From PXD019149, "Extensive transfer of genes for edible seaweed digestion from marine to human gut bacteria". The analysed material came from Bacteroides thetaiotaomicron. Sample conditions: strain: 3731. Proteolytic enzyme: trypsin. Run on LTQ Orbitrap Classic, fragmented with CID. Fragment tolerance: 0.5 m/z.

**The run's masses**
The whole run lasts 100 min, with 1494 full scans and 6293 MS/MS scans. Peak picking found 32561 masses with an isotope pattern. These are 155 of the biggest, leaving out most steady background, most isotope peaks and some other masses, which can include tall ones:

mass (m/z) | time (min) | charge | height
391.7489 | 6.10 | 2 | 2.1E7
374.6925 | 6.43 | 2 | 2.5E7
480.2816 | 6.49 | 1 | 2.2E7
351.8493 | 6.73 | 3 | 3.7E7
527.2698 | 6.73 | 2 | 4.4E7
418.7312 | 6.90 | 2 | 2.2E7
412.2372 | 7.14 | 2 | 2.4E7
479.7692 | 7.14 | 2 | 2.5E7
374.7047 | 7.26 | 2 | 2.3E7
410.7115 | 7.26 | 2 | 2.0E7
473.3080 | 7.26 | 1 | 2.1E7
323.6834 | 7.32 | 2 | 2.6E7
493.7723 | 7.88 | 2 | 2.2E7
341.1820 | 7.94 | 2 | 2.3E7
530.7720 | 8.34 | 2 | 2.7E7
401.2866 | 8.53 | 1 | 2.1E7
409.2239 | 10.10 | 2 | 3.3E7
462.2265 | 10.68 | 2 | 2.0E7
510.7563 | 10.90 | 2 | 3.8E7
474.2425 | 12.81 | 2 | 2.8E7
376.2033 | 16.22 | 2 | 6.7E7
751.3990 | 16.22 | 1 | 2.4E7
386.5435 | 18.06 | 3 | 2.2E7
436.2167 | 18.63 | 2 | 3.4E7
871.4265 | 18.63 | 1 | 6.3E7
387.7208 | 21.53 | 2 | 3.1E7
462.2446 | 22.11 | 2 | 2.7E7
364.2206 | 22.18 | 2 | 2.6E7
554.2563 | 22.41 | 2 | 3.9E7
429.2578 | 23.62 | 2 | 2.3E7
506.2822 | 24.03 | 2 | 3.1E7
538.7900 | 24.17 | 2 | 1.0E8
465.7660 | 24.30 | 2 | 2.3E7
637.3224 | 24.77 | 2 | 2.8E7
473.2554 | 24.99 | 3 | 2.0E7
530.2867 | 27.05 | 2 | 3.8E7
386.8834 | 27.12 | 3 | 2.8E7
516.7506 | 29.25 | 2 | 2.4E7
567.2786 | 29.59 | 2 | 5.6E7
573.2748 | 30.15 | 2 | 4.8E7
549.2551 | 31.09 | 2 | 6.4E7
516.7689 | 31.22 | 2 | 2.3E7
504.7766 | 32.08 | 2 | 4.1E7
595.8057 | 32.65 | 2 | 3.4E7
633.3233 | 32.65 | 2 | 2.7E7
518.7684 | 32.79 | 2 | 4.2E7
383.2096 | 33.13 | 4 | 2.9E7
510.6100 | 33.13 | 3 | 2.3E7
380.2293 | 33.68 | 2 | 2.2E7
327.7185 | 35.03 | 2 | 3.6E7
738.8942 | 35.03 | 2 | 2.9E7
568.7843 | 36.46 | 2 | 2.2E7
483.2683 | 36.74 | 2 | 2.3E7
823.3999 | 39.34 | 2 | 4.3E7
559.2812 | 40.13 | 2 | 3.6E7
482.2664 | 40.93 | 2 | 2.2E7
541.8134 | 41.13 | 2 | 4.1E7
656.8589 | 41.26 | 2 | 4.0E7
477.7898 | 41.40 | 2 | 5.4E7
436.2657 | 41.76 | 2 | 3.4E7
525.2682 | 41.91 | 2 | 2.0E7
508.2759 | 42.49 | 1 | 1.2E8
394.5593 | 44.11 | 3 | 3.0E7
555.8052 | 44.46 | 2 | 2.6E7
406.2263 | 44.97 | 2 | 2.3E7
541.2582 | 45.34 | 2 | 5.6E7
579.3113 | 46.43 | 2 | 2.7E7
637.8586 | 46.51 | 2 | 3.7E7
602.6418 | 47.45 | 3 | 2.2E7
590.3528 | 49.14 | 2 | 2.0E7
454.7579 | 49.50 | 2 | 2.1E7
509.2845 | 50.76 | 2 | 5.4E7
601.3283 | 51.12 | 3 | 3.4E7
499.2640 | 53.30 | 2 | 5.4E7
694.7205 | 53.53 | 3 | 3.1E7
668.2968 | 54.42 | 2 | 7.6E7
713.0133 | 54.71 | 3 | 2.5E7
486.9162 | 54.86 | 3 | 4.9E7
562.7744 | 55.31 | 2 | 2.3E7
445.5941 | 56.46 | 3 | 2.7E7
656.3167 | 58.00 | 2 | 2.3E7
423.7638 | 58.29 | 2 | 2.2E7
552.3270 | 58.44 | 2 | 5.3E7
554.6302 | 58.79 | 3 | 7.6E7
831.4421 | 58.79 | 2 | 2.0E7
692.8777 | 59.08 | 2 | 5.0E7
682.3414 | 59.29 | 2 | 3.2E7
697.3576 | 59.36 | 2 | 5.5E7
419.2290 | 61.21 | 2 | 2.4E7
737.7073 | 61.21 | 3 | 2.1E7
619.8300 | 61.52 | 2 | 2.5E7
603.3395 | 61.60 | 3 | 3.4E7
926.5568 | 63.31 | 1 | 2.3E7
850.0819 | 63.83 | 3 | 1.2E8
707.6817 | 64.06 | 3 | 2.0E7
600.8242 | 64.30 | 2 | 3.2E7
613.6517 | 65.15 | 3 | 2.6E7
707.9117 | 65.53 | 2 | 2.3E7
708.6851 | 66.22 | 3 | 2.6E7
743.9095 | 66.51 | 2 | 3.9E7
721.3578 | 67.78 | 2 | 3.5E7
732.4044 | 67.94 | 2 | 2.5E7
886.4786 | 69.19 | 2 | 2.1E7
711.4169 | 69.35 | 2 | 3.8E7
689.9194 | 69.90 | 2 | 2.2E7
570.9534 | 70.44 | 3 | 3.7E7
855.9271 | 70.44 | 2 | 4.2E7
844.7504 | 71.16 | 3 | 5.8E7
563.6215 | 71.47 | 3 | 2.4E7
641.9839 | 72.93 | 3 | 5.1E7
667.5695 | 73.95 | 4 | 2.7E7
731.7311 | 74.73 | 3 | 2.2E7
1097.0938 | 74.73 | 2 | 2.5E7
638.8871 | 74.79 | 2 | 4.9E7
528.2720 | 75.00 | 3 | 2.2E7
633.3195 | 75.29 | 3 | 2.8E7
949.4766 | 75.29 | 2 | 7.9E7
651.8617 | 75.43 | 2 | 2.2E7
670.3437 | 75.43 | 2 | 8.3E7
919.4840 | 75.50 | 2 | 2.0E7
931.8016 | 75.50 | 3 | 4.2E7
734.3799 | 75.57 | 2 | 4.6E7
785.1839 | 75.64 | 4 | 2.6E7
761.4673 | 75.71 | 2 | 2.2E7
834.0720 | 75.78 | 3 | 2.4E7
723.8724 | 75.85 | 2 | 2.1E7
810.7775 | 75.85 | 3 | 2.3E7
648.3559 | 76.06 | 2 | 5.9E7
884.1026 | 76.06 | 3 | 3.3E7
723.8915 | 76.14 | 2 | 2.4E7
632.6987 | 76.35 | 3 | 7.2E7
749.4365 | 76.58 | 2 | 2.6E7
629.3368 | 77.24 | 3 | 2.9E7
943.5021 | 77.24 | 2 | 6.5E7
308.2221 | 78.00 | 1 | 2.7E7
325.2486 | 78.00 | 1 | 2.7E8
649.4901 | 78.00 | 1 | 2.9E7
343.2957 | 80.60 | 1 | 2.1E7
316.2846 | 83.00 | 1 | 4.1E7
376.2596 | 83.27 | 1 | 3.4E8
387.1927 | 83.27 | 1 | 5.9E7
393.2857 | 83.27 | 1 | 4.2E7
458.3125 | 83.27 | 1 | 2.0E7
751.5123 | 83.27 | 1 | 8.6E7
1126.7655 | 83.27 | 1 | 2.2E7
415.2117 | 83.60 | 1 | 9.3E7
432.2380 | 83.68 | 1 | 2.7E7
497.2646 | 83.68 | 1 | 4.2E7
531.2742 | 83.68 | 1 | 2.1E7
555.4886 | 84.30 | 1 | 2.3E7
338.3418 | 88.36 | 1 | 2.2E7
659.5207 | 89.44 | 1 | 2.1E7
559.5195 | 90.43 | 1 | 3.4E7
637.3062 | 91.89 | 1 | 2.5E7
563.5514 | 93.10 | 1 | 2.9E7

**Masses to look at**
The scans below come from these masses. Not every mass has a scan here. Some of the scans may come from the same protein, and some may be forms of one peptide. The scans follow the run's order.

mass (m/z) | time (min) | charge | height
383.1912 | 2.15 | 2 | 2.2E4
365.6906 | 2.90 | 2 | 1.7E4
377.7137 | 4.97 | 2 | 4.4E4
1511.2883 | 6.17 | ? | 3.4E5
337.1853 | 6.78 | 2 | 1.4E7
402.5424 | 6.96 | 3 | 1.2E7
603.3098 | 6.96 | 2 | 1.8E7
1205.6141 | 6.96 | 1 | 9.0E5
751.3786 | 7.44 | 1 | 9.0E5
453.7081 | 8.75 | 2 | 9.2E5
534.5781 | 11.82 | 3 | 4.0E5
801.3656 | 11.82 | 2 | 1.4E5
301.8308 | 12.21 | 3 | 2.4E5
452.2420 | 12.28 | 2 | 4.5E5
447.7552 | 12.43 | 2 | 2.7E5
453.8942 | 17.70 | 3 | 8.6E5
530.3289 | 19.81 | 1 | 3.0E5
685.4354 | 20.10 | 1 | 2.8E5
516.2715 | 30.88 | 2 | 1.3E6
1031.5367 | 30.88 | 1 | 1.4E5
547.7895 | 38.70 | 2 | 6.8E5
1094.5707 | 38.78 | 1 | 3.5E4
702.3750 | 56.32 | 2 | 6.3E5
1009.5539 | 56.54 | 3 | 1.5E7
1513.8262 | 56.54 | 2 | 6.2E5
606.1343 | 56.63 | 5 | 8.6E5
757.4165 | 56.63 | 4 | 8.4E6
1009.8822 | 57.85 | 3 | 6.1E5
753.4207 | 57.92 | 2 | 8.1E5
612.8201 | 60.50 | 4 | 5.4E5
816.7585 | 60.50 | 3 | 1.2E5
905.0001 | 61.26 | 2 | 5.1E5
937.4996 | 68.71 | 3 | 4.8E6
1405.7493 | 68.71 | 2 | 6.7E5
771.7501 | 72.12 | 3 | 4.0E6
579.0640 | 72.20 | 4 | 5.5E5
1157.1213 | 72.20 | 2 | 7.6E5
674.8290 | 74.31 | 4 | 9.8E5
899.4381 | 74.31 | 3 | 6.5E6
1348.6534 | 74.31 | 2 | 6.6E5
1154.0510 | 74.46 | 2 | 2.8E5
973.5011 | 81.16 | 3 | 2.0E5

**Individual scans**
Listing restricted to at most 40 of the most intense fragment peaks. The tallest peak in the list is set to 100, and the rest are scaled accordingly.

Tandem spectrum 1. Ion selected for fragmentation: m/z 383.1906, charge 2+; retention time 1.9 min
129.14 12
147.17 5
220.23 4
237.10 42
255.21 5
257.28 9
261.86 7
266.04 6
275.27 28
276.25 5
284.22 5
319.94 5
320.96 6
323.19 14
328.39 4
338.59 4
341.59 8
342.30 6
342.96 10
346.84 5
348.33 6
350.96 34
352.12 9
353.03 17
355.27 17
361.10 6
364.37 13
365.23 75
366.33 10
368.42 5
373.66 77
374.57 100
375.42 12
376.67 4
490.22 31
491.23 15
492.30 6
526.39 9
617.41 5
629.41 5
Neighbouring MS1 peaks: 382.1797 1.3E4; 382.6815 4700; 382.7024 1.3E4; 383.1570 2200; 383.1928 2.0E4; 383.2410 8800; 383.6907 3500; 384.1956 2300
Interpreted peaks: none
Assignment: unknown

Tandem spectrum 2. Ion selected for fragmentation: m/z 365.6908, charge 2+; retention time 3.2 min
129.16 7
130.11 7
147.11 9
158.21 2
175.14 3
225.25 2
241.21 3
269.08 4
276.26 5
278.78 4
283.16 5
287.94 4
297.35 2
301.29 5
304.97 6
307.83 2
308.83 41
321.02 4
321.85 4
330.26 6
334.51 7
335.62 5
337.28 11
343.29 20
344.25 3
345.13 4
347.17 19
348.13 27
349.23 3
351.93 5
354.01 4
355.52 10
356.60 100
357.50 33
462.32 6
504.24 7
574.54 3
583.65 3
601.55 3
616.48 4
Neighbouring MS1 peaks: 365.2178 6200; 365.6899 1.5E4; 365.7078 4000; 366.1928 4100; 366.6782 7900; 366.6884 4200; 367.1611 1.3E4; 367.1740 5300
Interpreted peaks: none
Assignment: unassigned

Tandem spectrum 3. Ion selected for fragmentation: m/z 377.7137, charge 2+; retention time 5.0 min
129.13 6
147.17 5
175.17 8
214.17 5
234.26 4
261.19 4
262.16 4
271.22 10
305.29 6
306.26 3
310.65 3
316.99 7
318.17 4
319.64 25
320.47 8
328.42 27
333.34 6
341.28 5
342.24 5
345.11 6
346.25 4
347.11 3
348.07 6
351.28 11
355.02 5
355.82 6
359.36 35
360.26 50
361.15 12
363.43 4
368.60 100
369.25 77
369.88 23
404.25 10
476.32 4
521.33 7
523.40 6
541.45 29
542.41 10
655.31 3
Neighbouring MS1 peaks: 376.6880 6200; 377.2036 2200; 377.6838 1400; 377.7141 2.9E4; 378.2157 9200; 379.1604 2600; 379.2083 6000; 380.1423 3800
Interpreted peaks: none
Assignment: none found

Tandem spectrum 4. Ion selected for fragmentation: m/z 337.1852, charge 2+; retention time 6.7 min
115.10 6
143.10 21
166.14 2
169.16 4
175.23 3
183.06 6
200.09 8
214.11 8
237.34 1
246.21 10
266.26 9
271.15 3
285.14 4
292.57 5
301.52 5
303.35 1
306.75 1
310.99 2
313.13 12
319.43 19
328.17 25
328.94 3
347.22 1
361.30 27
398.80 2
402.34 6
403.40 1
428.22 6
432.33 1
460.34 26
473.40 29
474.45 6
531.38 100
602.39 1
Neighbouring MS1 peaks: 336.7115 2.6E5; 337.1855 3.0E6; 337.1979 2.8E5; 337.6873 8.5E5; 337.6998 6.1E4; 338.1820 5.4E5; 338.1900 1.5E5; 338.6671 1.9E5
Interpreted peaks:
y5 531.38
y3 361.30
y4 460.34
precursor-H2O++ 328.17
b2 143.10
b4 313.13
y2 246.21
y5++ 266.26
b3 214.11
b5 428.22
a2 115.10
a4 285.14
y1 175.23
Assignment: AAAVDAR [0.99]
From: Cell division protein (BatF92_16480, A0A679HFE1)

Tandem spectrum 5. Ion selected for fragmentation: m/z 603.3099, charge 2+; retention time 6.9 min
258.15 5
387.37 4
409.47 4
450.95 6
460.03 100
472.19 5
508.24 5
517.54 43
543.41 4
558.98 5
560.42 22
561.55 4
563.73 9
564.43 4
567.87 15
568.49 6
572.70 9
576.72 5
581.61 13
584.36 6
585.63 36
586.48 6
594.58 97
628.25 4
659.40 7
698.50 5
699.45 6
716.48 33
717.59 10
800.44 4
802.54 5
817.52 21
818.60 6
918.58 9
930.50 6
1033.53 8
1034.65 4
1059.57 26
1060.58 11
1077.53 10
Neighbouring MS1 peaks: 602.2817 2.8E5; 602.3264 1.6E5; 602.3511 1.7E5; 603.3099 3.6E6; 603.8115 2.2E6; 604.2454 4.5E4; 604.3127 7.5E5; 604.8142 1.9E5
Interpreted peaks:
y8++ 460.03
precursor-H2O++ 594.58
y9++ 517.54
y6 716.48
b10 1059.57
y4 560.42
y7 817.52
y10++ 567.87
b10 M+1 1060.58
y6 M+1 717.59
y8 918.58
y9 1033.53
y5 659.40
b9 930.50
y6-NH3 699.45
y7 M+1 818.60
b8 802.54
y2-H2O 258.15
y6-H2O 698.50
b5-H2O 472.19
y7++ 409.47
b7-H2O 628.25
y9 M+1 1034.65
y7-NH3 800.44
y4 M+1 561.55
y4-NH3 543.41
Assignment: ATDTTGVRQEK [0.99]
From: Cell division protein (BatF92_16480, A0A679HFE1)

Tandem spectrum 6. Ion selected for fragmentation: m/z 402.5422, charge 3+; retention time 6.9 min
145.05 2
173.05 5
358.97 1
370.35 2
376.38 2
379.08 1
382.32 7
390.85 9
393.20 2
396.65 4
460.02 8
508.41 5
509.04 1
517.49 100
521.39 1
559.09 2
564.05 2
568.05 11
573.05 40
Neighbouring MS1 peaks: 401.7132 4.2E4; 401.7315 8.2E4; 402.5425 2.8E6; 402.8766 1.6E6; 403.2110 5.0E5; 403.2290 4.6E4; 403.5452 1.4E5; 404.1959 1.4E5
The same neutral mass as scan 5, at another charge and at about the same time. Shared peaks include scan 5's y8++, y9++ and y10++.
Interpreted peaks:
y9++ 517.49
y10++ 568.05
y8++ 460.02
b2 173.05
y9-H2O++ 508.41
precursor-H2O+++ 396.65
Assignment: ATDTTGVRQEK [0.90]
From: Cell division protein (BatF92_16480, A0A679HFE1)

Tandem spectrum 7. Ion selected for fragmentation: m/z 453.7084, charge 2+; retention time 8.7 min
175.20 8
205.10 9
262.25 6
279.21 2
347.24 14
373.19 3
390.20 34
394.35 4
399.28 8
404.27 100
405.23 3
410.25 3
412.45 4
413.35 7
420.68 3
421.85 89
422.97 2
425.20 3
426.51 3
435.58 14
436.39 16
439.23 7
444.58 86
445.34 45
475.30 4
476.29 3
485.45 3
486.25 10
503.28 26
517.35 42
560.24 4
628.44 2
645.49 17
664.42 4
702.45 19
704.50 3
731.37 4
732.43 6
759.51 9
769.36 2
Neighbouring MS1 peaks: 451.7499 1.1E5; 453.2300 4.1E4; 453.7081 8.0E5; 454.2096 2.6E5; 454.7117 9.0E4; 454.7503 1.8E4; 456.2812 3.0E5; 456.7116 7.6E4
Interpreted peaks:
y4 404.27
precursor-H2O++ 444.58
y5 517.35
b4 390.20
b5 503.28
y7 702.45
y6 645.49
y3 347.24
b5-NH3 486.25
y8 759.51
b2 205.10
y1 175.20
b8 732.43
b3 262.25
b6 560.24
a5 475.30
y4 M+1 405.23
b4-NH3 373.19
y6-NH3 628.44
Assignment: M[+15.9949]GGQLGGDR [0.99]
From: Large ribosomal subunit protein uL3 (rplC, Q8A476)

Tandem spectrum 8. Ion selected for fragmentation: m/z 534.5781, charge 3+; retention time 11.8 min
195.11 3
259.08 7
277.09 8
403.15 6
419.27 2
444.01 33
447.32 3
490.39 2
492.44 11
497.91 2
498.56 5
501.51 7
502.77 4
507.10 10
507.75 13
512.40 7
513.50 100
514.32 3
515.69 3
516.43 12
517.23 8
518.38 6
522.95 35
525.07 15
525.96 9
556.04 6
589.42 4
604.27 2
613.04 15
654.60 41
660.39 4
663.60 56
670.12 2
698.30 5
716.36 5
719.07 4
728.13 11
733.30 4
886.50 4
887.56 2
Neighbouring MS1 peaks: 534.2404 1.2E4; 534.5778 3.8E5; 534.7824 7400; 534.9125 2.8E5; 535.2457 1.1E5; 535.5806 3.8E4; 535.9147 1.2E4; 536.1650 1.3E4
Interpreted peaks:
y13++ 663.60
y13-H2O++ 654.60
y9++ 444.01
y12++ or b12-H2O++ 613.04
y14++ 728.13
b4 492.44
b9++ 507.10
b2 277.09
b2-H2O 259.08
y10++ 512.40
y11++ 556.04
b6 716.36
b6-H2O 698.30
y7 660.39
y6 589.42
y9 886.50
y4 447.32
y9 M+1 887.56
Assignment: M[+15.9949]ETNSHPEAAASNVK [0.99]
From: Mobilization protein MbpC (mbpC, A0A139L179)

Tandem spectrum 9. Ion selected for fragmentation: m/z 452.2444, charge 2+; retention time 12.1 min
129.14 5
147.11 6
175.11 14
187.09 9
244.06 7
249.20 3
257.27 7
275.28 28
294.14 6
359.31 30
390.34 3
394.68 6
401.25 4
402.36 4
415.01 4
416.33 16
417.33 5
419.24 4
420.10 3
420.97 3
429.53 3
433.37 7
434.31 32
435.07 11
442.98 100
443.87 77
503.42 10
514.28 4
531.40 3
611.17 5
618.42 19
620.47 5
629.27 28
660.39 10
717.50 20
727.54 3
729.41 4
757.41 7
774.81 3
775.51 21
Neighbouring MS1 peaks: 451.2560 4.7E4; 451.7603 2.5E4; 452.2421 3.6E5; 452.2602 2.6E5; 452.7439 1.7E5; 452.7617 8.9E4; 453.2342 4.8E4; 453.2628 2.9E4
Interpreted peaks:
precursor-H2O++ 442.98
y6++ 359.31
y2 275.28
b6 629.27
y6 717.50
y5 618.42
y4 503.42
b2 187.09
y2-H2O 257.27
b7 757.41
y1 147.11
y1-H2O 129.14
b5 514.28
b4 401.25
a7 729.41
y3 390.34
Assignment: GEVDLDKK [0.99]
From: DUF4251 domain-containing protein (DW011_15595, A0A0N7IAA8)

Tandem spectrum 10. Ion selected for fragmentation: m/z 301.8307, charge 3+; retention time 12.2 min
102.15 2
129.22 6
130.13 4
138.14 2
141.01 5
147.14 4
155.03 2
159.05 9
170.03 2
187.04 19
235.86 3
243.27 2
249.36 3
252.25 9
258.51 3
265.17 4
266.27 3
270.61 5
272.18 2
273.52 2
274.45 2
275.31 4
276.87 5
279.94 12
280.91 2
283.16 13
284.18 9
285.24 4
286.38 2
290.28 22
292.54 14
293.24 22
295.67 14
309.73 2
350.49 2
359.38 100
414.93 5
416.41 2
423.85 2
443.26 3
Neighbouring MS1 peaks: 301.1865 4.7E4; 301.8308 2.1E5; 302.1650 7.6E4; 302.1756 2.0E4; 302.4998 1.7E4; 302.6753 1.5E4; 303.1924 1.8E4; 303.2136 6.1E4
The same neutral mass as scan 9, at another charge and at about the same time. Shared peaks include that scan's b2, y1, y2 and y6++.
Interpreted peaks:
y6++ 359.38
b2 187.04
y7+++ 283.16
y4++ 252.25
a2 159.05
y2 275.31
y1 147.14
y5++ 309.73
Assignment: GEVDLDKK [0.99]
From: DUF4251 domain-containing protein (DW011_15595, A0A0N7IAA8)

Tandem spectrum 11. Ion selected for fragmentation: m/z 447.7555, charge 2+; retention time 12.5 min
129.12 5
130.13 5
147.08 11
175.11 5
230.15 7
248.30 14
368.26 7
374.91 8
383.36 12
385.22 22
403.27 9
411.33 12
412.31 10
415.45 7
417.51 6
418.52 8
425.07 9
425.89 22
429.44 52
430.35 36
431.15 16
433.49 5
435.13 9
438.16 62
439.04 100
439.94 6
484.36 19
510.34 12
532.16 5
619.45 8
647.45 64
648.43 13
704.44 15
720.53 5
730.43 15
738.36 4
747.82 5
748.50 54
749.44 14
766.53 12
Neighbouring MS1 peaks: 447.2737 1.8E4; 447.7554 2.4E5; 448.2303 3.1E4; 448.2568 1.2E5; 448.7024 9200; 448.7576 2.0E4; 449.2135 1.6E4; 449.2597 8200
Interpreted peaks:
precursor-H2O++ 439.04
b5 647.45
b6 748.50
b3 385.22
b4 484.36
b6-H2O 730.43
y2 248.30
b6 M+1 749.44
b5 M+1 648.43
y4 510.34
y3 411.33
y1 147.08
b6++ 374.91
a5 619.45
b3-NH3 368.26
y2-H2O 230.15
y6 738.36
Assignment: RVEVYTK [0.99]
From: Mobilization protein MbpC (mbpC, A0A139L179)

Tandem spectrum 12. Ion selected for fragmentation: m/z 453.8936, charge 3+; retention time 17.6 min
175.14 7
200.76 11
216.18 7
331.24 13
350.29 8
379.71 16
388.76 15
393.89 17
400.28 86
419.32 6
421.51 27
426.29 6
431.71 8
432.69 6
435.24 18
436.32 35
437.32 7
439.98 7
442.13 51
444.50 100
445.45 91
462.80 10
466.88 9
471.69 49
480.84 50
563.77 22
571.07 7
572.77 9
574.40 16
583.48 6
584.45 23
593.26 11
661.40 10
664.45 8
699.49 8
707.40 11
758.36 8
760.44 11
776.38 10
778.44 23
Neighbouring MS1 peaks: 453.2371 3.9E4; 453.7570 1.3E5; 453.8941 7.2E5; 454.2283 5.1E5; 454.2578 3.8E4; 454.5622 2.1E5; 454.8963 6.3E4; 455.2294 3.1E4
Interpreted peaks: none
Assignment: not identified

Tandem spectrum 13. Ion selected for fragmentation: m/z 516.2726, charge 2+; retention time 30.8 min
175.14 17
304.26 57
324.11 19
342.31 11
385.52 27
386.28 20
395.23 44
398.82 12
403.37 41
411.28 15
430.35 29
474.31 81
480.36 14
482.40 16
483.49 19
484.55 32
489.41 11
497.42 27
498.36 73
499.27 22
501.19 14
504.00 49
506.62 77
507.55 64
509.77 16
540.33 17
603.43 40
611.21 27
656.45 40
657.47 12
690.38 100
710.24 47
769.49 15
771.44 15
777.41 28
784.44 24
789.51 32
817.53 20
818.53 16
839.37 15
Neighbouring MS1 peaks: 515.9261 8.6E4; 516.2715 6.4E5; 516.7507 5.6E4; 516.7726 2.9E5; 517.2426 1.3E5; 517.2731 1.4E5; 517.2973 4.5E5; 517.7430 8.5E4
Interpreted peaks:
y6 690.38
y4 474.31
y2 304.26
y7++ 395.23
y3 403.37
y5 603.43
y7 789.51
y1 175.14
b5-H2O 540.33
y7-H2O 771.44
b4-H2O 411.28
b3 342.31
Assignment: EIVSEAVER [0.99]
From: Methylglyoxal synthase (mgsA, A0A415M443)

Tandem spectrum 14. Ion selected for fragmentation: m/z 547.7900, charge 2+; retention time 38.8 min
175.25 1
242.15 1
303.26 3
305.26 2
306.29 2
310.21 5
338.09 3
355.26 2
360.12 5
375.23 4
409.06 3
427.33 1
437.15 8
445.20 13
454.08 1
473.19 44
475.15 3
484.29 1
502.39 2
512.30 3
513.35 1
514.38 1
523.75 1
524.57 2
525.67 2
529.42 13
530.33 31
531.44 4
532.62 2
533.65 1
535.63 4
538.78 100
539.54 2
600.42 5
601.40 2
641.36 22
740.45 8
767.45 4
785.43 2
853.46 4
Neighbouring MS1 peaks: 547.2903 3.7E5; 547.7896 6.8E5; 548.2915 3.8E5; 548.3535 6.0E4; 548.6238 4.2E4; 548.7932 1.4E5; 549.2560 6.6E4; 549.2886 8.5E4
Interpreted peaks:
precursor-H2O++ 538.78
y5 641.36
y6 740.45
y2 310.21
b7-H2O 767.45
y7 853.46
b3-NH3 338.09
b3 355.26
b7 785.43
Assignment: QLIVSEDYK [0.98]
From: DUF4251 domain-containing protein (DW011_15595, A0A0N7IAA8)

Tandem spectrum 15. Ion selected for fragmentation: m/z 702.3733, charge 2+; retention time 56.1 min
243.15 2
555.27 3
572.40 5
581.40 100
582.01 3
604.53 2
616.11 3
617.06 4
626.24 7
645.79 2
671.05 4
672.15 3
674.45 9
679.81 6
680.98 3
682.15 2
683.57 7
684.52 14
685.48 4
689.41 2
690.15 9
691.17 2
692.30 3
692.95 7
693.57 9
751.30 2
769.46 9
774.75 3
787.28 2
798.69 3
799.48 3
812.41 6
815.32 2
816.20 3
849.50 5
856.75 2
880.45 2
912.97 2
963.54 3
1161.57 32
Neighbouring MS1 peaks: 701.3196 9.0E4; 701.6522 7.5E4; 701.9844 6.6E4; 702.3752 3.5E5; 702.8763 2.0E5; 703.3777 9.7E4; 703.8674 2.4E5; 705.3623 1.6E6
Interpreted peaks:
y10++ 581.40
y10 1161.57
precursor-H2O++ 693.57
y7 849.50
y8 963.54
b5 555.27
b2 243.15
Assignment: IEPTNPLYTLDK [0.90]
From: NigD-like protein (DW011_05125, A0A415M514)

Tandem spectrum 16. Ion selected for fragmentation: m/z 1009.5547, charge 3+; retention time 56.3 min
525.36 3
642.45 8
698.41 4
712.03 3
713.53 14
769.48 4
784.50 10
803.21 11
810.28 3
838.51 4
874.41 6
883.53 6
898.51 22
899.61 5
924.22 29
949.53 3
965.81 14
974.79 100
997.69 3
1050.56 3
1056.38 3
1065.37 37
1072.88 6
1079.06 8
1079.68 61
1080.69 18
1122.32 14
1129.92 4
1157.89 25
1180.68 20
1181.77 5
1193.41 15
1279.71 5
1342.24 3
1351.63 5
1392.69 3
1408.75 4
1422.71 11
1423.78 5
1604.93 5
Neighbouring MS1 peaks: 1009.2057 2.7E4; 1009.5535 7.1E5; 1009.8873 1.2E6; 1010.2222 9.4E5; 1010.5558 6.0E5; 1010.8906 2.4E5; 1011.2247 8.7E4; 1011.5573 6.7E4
Interpreted peaks:
b18++ 974.79
y11 1079.68
y21++ 1065.37
b17++ 924.22
b22++ 1157.89
b8 898.51
y12 1180.68
y11 M+1 1080.69
b23++ 1193.41
b18-H2O++ 965.81
b21++ 1122.32
y7 713.53
b13 1422.71
y16++ 803.21
y8 784.50
y6 642.45
b16++ 874.41
y9 883.53
b13 M+1 1423.78
y13 1279.71
y16 1604.93
y12 M+1 1181.77
b8 M+1 899.61
b12 1351.63
y22++ 1129.92
y14 1408.75
b6 698.41
b7 769.48
y17++ 838.51
b13++ 712.03
Assignment: AKQQELAEPQVEAPVEVTPVVAAPVTTPK [0.99]
From: Cell division protein (BatF92_16480, A0A679HFE1)

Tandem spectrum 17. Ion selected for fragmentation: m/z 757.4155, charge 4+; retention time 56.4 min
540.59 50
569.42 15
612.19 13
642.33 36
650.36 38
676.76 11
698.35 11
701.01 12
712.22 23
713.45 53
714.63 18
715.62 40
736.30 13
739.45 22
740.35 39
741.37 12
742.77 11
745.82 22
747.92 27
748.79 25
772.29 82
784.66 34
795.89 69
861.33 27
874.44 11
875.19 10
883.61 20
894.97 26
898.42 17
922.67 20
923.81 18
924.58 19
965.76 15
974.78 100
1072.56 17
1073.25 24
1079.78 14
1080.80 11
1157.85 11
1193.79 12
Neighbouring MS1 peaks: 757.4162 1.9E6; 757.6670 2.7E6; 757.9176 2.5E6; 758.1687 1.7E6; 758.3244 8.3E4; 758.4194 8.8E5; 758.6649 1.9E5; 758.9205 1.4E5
The same neutral mass as scan 16, at another charge and at about the same time. The peaks in common include that scan's b16++, b18++, b22++, y6, y7, y8, y9 and y11.
Interpreted peaks:
b18++ 974.78
y7 713.45
y11++ 540.59
y6 642.33
y8 784.66
b13++ 712.22
y9 883.61
y7 M+1 714.63
b20++ 1072.56
b8 898.42
y11 1079.78
b11++ 612.19
b6 698.35
b16++ 874.44
b22++ 1157.85
y11 M+1 1080.80
Assignment: AKQQELAEPQVEAPVEVTPVVAAPVTTPK [0.90]
From: Cell division protein (BatF92_16480, A0A679HFE1)

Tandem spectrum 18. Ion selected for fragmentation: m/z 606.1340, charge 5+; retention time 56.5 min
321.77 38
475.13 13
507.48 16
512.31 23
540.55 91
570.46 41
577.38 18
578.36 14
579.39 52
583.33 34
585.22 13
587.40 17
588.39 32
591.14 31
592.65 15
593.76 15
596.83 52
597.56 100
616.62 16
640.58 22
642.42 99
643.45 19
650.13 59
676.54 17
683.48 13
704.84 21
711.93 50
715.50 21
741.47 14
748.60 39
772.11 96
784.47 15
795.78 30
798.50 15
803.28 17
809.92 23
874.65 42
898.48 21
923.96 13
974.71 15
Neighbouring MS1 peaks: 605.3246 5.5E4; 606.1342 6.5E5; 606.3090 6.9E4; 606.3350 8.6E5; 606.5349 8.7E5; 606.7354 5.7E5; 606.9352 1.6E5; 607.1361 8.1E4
The same neutral mass as scan 17, at another charge and at about the same time. Recurring here: scan 17's b8, b13++, b16++, b18++, y6, y8 and y11++.
Interpreted peaks:
y6 642.42
y11++ 540.55
b13++ 711.93
b16++ 874.65
y6++ 321.77
y12++ 591.14
b15++ 809.92
y13++ 640.58
y14++ 704.84
b8 898.48
y6 M+1 643.45
y16++ 803.28
b12++ 676.54
b18++ 974.71
y8 784.47
a7 741.47
b17++ 923.96
b5 585.22
Assignment: AKQQELAEPQVEAPVEVTPVVAAPVTTPK [0.90]
From: Cell division protein (BatF92_16480, A0A679HFE1)

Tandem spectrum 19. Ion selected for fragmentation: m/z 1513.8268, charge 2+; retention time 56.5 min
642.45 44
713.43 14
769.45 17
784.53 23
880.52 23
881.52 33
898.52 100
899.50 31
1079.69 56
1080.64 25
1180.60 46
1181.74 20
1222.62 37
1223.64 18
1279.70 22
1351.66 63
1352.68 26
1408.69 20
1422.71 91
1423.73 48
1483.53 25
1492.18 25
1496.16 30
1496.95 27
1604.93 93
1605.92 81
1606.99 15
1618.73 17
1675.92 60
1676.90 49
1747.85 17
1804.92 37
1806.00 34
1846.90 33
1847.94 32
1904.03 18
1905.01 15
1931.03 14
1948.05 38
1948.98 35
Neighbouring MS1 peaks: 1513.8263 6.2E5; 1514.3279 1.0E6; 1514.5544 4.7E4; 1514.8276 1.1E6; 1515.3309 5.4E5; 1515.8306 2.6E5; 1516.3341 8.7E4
The same neutral mass as scan 16, in a different charge state and at about the same time. The peaks in common include that scan's y6, y7, y8, y11, y12, y13, y14 and y16.
Interpreted peaks:
b8 898.52
y16 1604.93
b13 1422.71
y16 M+1 1605.92
b12 1351.66
y17 1675.92
y11 1079.69
y17 M+1 1676.90
b13 M+1 1423.73
y12 1180.60
y6 642.45
b18 1948.05
y18 1804.92
b11 1222.62
b18 M+1 1948.98
y18 M+1 1806.00
b8-NH3 881.52
b17 1846.90
b17 M+1 1847.94
b8 M+1 899.50
b12 M+1 1352.68
y11 M+1 1080.64
b8-H2O 880.52
y8 784.53
y13 1279.70
y14 1408.69
y12 M+1 1181.74
b11 M+1 1223.64
y19 1904.03
b16 1747.85
b15 1618.73
b7 769.45
y19 M+1 1905.01
b18-NH3 1931.03
y7 713.43
Assignment: AKQQELAEPQVEAPVEVTPVVAAPVTTPK [0.90]
From: Cell division protein (BatF92_16480, A0A679HFE1)

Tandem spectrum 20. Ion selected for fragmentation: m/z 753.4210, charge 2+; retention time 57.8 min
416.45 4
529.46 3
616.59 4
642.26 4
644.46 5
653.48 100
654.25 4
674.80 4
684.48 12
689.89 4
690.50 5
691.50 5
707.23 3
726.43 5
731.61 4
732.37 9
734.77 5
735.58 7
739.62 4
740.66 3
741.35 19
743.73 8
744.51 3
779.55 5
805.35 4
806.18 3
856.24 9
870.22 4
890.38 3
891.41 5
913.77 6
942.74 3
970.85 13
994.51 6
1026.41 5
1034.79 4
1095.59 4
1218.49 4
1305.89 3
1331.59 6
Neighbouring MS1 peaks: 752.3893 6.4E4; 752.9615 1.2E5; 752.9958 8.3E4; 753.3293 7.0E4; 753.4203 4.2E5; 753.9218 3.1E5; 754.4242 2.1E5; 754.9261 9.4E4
Interpreted peaks:
y11++ 653.48
y8 994.51
b12 1331.59
y6 779.55
y9 1095.59
y3 416.45
b11 1218.49
y4 529.46
y11 1305.89
Assignment: SIPLTSQYSLQIR [0.99]
From: DUF4251 domain-containing protein (DW011_15595, A0A0N7IAA8)

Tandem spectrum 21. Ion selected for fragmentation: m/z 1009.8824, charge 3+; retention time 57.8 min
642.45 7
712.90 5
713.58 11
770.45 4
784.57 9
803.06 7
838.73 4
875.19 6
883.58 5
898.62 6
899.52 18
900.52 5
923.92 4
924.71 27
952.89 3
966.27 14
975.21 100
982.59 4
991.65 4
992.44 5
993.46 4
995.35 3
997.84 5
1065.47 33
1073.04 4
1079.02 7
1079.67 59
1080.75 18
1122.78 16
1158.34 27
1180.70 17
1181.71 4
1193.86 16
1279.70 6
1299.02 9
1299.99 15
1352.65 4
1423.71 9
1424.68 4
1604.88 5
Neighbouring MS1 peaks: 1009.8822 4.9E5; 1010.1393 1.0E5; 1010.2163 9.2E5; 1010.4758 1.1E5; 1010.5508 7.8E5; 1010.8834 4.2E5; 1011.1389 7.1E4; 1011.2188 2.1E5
Interpreted peaks:
b18++ 975.21
y11 1079.67
y21++ 1065.47
b22++ 1158.34
b17++ 924.71
b8 899.52
y11 M+1 1080.75
y12 1180.70
b23++ 1193.86
b21++ 1122.78
b18-H2O++ 966.27
y7 713.58
y8 784.57
b13 1423.71
y16++ 803.06
y6 642.45
b16++ 875.19
y13 1279.70
y16 1604.88
y9 883.58
b8 M+1 900.52
b7 770.45
y17++ 838.73
b13 M+1 1424.68
y10 982.59
y12 M+1 1181.71
b12 1352.65
b20++ 1073.04
y19++ 952.89
Assignment: AKQQ[+0.9840]ELAEPQVEAPVEVTPVVAAPVTTPK [0.35]; AKQ[+0.9840]QELAEPQVEAPVEVTPVVAAPVTTPK [0.35]; AKQQELAEPQ[+0.9840]VEAPVEVTPVVAAPVTTPK [0.10]; other [0.20]
Same sequence; the site is what is uncertain.
From: Cell division protein (BatF92_16480, A0A679HFE1)

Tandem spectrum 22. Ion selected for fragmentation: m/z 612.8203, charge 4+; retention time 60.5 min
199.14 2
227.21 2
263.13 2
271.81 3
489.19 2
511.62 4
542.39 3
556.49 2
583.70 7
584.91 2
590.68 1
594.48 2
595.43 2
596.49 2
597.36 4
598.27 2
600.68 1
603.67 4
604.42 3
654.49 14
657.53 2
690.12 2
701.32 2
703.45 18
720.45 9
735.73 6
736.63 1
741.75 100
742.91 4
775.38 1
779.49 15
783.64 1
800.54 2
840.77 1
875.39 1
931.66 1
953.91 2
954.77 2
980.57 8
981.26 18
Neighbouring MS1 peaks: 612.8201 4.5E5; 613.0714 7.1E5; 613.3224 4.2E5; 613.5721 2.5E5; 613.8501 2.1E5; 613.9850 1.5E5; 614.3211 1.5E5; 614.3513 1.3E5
Interpreted peaks:
y19+++ 741.75
y18+++ 703.45
y20+++ 779.49
b11++ 654.49
y17++ 980.57
y13+++ 511.62
y5++ 271.81
y5 542.39
a2 199.14
b2 227.21
Assignment: LLDM[+15.9949]PDSEYKVEILEDGPIKK [0.99]
From: Biotin carboxyl carrier protein (gcdC_1, A0A174VX62)

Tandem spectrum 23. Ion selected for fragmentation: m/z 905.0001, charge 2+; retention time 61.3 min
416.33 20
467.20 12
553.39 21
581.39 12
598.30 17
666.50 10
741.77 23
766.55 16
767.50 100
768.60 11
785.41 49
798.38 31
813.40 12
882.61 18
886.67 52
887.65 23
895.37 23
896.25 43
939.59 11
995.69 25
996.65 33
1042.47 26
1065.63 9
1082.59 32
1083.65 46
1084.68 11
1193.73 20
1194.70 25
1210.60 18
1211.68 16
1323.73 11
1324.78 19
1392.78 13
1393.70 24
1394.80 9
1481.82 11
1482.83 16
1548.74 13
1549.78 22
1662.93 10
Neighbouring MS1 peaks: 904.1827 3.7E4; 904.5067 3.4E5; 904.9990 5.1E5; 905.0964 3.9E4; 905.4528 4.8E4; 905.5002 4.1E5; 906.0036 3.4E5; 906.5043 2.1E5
Interpreted peaks: none
Assignment: unidentified

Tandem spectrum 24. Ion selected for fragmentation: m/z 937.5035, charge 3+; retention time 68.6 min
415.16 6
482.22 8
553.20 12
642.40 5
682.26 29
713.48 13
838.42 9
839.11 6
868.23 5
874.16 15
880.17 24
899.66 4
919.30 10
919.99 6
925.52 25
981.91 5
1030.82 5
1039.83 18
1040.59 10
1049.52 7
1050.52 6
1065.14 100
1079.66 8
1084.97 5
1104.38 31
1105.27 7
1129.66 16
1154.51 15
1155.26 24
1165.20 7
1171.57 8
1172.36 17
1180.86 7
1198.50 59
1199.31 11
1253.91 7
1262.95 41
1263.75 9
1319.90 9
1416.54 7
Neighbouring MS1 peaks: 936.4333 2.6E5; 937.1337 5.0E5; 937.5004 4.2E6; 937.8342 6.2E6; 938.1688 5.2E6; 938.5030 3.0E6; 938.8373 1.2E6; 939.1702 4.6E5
Compared with scan 17, the neutral mass is about 216.14 Da lighter. Recurring here: that scan's y6, y7 and y11. Shifted by that mass, divided by the ion's charge: that scan's b6 to 482.22 (b4 here), b8 to 682.26 (b6 here), b22++ to 1049.52 (b20++ here).
Interpreted peaks:
y21++ 1065.14
b6 682.26
y22++ 1129.66
y7 713.48
b5 553.20
y17++ 838.42
b4 482.22
y11 1079.66
y12 1180.86
b20++ 1049.52
y23++ 1165.20
y6 642.40
b21++ 1084.97
Assignment: [-17.0265]-QQELAEPQVEAPVEVTPVVAAPVTTPK [0.90]
From: Cell division protein (BatF92_16480, A0A679HFE1)

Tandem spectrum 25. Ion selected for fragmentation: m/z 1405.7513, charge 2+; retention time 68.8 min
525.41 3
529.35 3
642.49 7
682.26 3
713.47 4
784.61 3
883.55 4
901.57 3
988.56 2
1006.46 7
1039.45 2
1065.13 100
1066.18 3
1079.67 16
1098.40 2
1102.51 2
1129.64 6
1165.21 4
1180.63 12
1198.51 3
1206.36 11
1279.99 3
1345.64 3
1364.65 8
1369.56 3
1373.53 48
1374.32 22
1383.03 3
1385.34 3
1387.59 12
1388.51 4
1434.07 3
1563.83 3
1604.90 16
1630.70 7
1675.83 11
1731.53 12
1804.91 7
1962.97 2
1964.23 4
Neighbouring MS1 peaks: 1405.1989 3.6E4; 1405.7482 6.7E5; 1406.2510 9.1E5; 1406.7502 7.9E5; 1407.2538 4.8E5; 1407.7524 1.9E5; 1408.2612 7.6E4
The same neutral mass as scan 24, at another charge and at about the same time. The peaks in common include that scan's b6, y6, y7, y11, y12, y21++, y22++ and y23++.
Interpreted peaks:
y21++ 1065.13
y11 1079.67
y16 1604.90
y12 1180.63
b16 1731.53
y17 1675.83
b11 1206.36
y18 1804.91
b15 1630.70
y6 642.49
b9 1006.46
y22++ 1129.64
y9 883.55
y23++ 1165.21
y7 713.47
y8 784.61
a5 525.41
b6 682.26
b9-H2O 988.56
Assignment: [-17.0265]-QQELAEPQVEAPVEVTPVVAAPVTTPK [0.99]
From: Cell division protein (BatF92_16480, A0A679HFE1)

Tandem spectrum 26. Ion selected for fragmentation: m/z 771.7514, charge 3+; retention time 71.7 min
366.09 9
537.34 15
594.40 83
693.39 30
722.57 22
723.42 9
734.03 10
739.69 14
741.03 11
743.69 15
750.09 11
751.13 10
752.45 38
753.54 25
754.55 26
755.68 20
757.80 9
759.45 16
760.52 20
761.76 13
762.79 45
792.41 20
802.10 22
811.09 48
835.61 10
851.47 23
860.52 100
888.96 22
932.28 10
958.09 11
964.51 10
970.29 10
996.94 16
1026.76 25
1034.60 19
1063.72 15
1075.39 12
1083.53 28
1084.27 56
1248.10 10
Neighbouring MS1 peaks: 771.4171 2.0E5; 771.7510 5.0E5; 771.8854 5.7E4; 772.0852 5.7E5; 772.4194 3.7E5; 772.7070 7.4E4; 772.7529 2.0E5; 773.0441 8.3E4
Interpreted peaks:
b17++ 860.52
y6 594.40
b22++ 1084.27
b16++ 811.09
b15-H2O++ 752.45
y7 693.39
b17-H2O++ 851.47
b18++ 888.96
b16-H2O++ 802.10
y8 792.41
b21++ 1034.60
b8 759.45
y5 537.34
y19++ 958.09
y16++ 835.61
Assignment: VTVVSGTDGLKDYSVVVGSFGVK [0.90]
From: Cell division protein (BatF92_16480, A0A679HFE1)

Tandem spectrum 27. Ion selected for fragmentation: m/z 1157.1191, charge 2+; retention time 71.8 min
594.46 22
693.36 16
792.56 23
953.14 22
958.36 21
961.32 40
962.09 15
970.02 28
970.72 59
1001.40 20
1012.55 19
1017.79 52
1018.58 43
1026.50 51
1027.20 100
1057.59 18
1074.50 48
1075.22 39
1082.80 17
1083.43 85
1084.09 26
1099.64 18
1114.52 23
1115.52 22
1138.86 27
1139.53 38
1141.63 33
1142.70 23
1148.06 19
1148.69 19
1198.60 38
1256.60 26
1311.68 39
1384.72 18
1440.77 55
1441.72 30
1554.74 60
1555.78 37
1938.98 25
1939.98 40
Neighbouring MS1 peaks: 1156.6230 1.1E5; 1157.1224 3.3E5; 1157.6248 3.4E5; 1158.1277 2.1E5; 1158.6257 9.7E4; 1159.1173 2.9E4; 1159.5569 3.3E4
Same neutral mass as scan 26, in a different charge state and at about the same time. Shared peaks include scan 26's b22++, y6, y7, y8 and y19++.
Interpreted peaks:
y15 1554.74
y15 M+1 1555.78
y11 1141.63
b22++ 1084.09
y12 1256.60
y8 792.56
y11 M+1 1142.70
y6 594.46
y19++ 958.36
precursor-H2O++ 1148.06
b11 1057.59
y13 1384.72
y7 693.36
Assignment: VTVVSGTDGLKDYSVVVGSFGVK [0.90]; VTAINVNKGDSVLEGNDLVIIE via the M+1 peak [0.05]
The evidence is split between these peptides.
From: Cell division protein (BatF92_16480, A0A679HFE1)

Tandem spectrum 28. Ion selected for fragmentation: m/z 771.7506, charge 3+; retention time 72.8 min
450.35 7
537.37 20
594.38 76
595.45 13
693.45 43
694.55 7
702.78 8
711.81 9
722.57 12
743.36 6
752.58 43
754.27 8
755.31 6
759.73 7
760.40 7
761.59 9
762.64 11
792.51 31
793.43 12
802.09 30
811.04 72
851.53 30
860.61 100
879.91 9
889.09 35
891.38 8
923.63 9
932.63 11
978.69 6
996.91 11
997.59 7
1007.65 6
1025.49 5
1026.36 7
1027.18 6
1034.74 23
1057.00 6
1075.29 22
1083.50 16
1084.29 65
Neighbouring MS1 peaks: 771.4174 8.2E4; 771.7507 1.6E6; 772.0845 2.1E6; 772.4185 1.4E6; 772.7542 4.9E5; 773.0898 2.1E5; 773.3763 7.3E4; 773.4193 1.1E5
The same precursor as scan 26. Shared peaks include that scan's b17++, b18++, b21++, b22++, y5, y6, y7 and y8.
Interpreted peaks:
b17++ 860.61
y6 594.38
b16++ 811.04
b22++ 1084.29
b15-H2O++ 752.58
y7 693.45
b18++ 889.09
y8 792.51
b16-H2O++ 802.09
b17-H2O++ 851.53
b21++ 1034.74
b22-H2O++ 1075.29
y5 537.37
y6 M+1 595.45
y8 M+1 793.43
b19++ 932.63
b19-H2O++ 923.63
b15++ 761.59
b14++ 711.81
y7 M+1 694.55
y4 450.35
y20++ 1007.65
y21++ 1057.00
y10 978.69
b21-H2O++ 1025.49
Assignment: VTVVSGTDGLKDYSVVVGSFGVK [0.99]
From: Cell division protein (BatF92_16480, A0A679HFE1)

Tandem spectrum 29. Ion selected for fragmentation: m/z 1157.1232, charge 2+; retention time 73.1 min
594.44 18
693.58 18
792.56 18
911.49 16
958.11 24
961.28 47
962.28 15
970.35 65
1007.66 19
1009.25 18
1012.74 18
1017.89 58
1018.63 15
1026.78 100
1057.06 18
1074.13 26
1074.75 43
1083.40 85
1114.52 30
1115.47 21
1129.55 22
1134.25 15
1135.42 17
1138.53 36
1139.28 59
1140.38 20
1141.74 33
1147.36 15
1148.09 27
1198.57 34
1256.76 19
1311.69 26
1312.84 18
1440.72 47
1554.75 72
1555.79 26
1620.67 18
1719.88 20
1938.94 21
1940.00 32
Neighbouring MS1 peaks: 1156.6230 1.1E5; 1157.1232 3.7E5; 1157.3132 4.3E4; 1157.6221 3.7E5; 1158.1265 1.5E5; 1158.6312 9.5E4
The same neutral mass as scan 26, in a different charge state. Recurring here: scan 26's y6, y8 and y19++.
Interpreted peaks:
y15 1554.75
y11 1141.74
precursor-H2O++ 1148.09
y15 M+1 1555.79
y19++ 958.11
b17 1719.88
y20++ 1007.66
y12 1256.76
b16 1620.67
y8 792.56
y6 594.44
y21++ 1057.06
b10-H2O 911.49
Assignment: VTVVSGTDGLKDYSVVVGSFGVK [0.90]
From: Cell division protein (BatF92_16480, A0A679HFE1)

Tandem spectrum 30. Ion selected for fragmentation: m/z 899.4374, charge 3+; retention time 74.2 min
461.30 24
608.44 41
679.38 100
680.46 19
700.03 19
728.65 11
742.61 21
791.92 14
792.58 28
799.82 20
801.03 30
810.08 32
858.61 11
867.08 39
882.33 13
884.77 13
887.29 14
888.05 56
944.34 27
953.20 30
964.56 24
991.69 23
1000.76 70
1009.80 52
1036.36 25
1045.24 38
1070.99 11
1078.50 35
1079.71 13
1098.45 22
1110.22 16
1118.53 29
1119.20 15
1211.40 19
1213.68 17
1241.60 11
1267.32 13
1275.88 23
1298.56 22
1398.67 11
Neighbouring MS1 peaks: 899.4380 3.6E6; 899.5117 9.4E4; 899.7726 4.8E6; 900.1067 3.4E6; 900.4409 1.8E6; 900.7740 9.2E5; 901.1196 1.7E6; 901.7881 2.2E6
Interpreted peaks:
y6 679.38
b19-H2O++ 1000.76
b19++ 1009.80
y5 608.44
b16++ 867.08
b20++ 1045.24
y10 1078.50
b15++ 810.08
b18++ 953.20
b15-H2O++ 801.03
b21++ or y20-H2O++ 1118.53
y7 792.58
y9 964.56
y4 461.30
b24++ 1275.88
y12 1298.56
b10 1098.45
y14++ 742.61
y15++ 799.82
b13++ 700.03
b23++ 1211.40
y6 M+1 680.46
b11 1213.68
b13 1398.67
y11 1241.60
b14++ 728.65
y19++ 1070.99
Assignment: ANAEGLKDWLDGQGYNATIAFNAEK [0.99]
From: Cell division protein (BatF92_16480, A0A679HFE1)

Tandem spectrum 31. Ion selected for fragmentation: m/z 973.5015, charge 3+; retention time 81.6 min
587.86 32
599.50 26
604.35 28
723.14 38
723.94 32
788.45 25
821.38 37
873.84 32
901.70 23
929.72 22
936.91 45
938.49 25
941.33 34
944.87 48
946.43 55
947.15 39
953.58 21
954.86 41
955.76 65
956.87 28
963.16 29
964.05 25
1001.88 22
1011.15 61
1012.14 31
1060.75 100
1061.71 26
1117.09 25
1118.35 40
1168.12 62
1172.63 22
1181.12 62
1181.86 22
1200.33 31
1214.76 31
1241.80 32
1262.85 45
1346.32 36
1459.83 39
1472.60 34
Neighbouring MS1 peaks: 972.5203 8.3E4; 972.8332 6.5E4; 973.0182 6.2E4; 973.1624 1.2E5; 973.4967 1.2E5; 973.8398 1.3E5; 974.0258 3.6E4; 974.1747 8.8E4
Interpreted peaks: none
Assignment: no reliable match

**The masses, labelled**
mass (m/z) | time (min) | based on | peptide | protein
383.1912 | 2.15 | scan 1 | unlabelled | -
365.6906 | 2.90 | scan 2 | unlabelled | -
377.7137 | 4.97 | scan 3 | unlabelled | -
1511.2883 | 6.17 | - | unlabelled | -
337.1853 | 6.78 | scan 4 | AAAVDAR | Cell division protein (A0A679HFE1)
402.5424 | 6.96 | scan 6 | ATDTTGVRQEK | Cell division protein (A0A679HFE1)
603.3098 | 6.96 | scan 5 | ATDTTGVRQEK | Cell division protein (A0A679HFE1)
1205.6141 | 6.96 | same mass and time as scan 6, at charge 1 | ATDTTGVRQEK | Cell division protein (A0A679HFE1)
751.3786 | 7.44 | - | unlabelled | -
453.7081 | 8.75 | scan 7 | M[+15.9949]GGQLGGDR | rplC
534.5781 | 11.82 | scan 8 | M[+15.9949]ETNSHPEAAASNVK | mbpC
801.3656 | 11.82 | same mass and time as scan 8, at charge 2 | M[+15.9949]ETNSHPEAAASNVK | mbpC
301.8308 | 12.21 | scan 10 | GEVDLDKK | DUF4251 domain-containing protein (A0A0N7IAA8)
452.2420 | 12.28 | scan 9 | GEVDLDKK | DUF4251 domain-containing protein (A0A0N7IAA8)
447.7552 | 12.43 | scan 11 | RVEVYTK | mbpC
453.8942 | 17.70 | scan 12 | unlabelled | -
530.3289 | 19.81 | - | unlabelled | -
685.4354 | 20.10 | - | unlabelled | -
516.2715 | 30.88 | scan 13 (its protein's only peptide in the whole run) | EIVSEAVER | mgsA (rests on one peptide)
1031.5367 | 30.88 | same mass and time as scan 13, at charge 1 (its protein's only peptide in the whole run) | EIVSEAVER | mgsA (rests on one peptide)
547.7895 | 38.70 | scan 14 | QLIVSEDYK | DUF4251 domain-containing protein (A0A0N7IAA8)
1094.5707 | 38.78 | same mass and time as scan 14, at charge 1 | QLIVSEDYK | DUF4251 domain-containing protein (A0A0N7IAA8)
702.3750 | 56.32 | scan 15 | IEPTNPLYTLDK | NigD-like protein (A0A415M514)
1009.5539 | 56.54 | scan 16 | AKQQELAEPQVEAPVEVTPVVAAPVTTPK | Cell division protein (A0A679HFE1)
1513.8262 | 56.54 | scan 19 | AKQQELAEPQVEAPVEVTPVVAAPVTTPK | Cell division protein (A0A679HFE1)
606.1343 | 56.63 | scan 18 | AKQQELAEPQVEAPVEVTPVVAAPVTTPK | Cell division protein (A0A679HFE1)
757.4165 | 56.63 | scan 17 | AKQQELAEPQVEAPVEVTPVVAAPVTTPK | Cell division protein (A0A679HFE1)
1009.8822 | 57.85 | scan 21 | AKQQ[+0.9840]ELAEPQVEAPVEVTPVVAAPVTTPK (site uncertain) | Cell division protein (A0A679HFE1)
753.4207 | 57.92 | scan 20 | SIPLTSQYSLQIR | DUF4251 domain-containing protein (A0A0N7IAA8)
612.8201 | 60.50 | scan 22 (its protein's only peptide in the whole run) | LLDM[+15.9949]PDSEYKVEILEDGPIKK | Biotin carboxyl carrier protein (A0A174VX62) (rests on one peptide)
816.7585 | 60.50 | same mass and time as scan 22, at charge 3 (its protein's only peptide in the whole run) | LLDM[+15.9949]PDSEYKVEILEDGPIKK | Biotin carboxyl carrier protein (A0A174VX62) (rests on one peptide)
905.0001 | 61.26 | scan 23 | unlabelled | -
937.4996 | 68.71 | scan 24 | [-17.0265]-QQELAEPQVEAPVEVTPVVAAPVTTPK | Cell division protein (A0A679HFE1)
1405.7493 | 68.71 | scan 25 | [-17.0265]-QQELAEPQVEAPVEVTPVVAAPVTTPK | Cell division protein (A0A679HFE1)
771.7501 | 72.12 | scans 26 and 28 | VTVVSGTDGLKDYSVVVGSFGVK | Cell division protein (A0A679HFE1)
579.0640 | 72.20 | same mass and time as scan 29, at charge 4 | VTVVSGTDGLKDYSVVVGSFGVK | Cell division protein (A0A679HFE1)
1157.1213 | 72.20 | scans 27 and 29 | VTVVSGTDGLKDYSVVVGSFGVK | Cell division protein (A0A679HFE1)
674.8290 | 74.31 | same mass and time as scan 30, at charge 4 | ANAEGLKDWLDGQGYNATIAFNAEK | Cell division protein (A0A679HFE1)
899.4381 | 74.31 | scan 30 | ANAEGLKDWLDGQGYNATIAFNAEK | Cell division protein (A0A679HFE1)
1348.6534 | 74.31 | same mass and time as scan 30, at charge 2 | ANAEGLKDWLDGQGYNATIAFNAEK | Cell division protein (A0A679HFE1)
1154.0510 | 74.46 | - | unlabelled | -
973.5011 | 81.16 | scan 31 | unlabelled | -

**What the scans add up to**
- Scans 4, 5, 6, 16, 17, 18, 19, 21, 24, 25, 26, 27, 28, 29 and 30: 6 peptides of Cell division protein (BatF92_16480, A0A679HFE1). These scans cover residues 36-123 and 137-143 of its 166 residues.
- Scans 8 and 11: 2 peptides of Mobilization protein MbpC (mbpC, A0A139L179). These scans cover residues 1-15 and 46-52 of its 150 residues.
- Scans 9, 10, 14 and 20: 3 peptides of DUF4251 domain-containing protein (DW011_15595, A0A0N7IAA8). These scans cover residues 39-47, 60-72 and 157-164 of its 164 residues.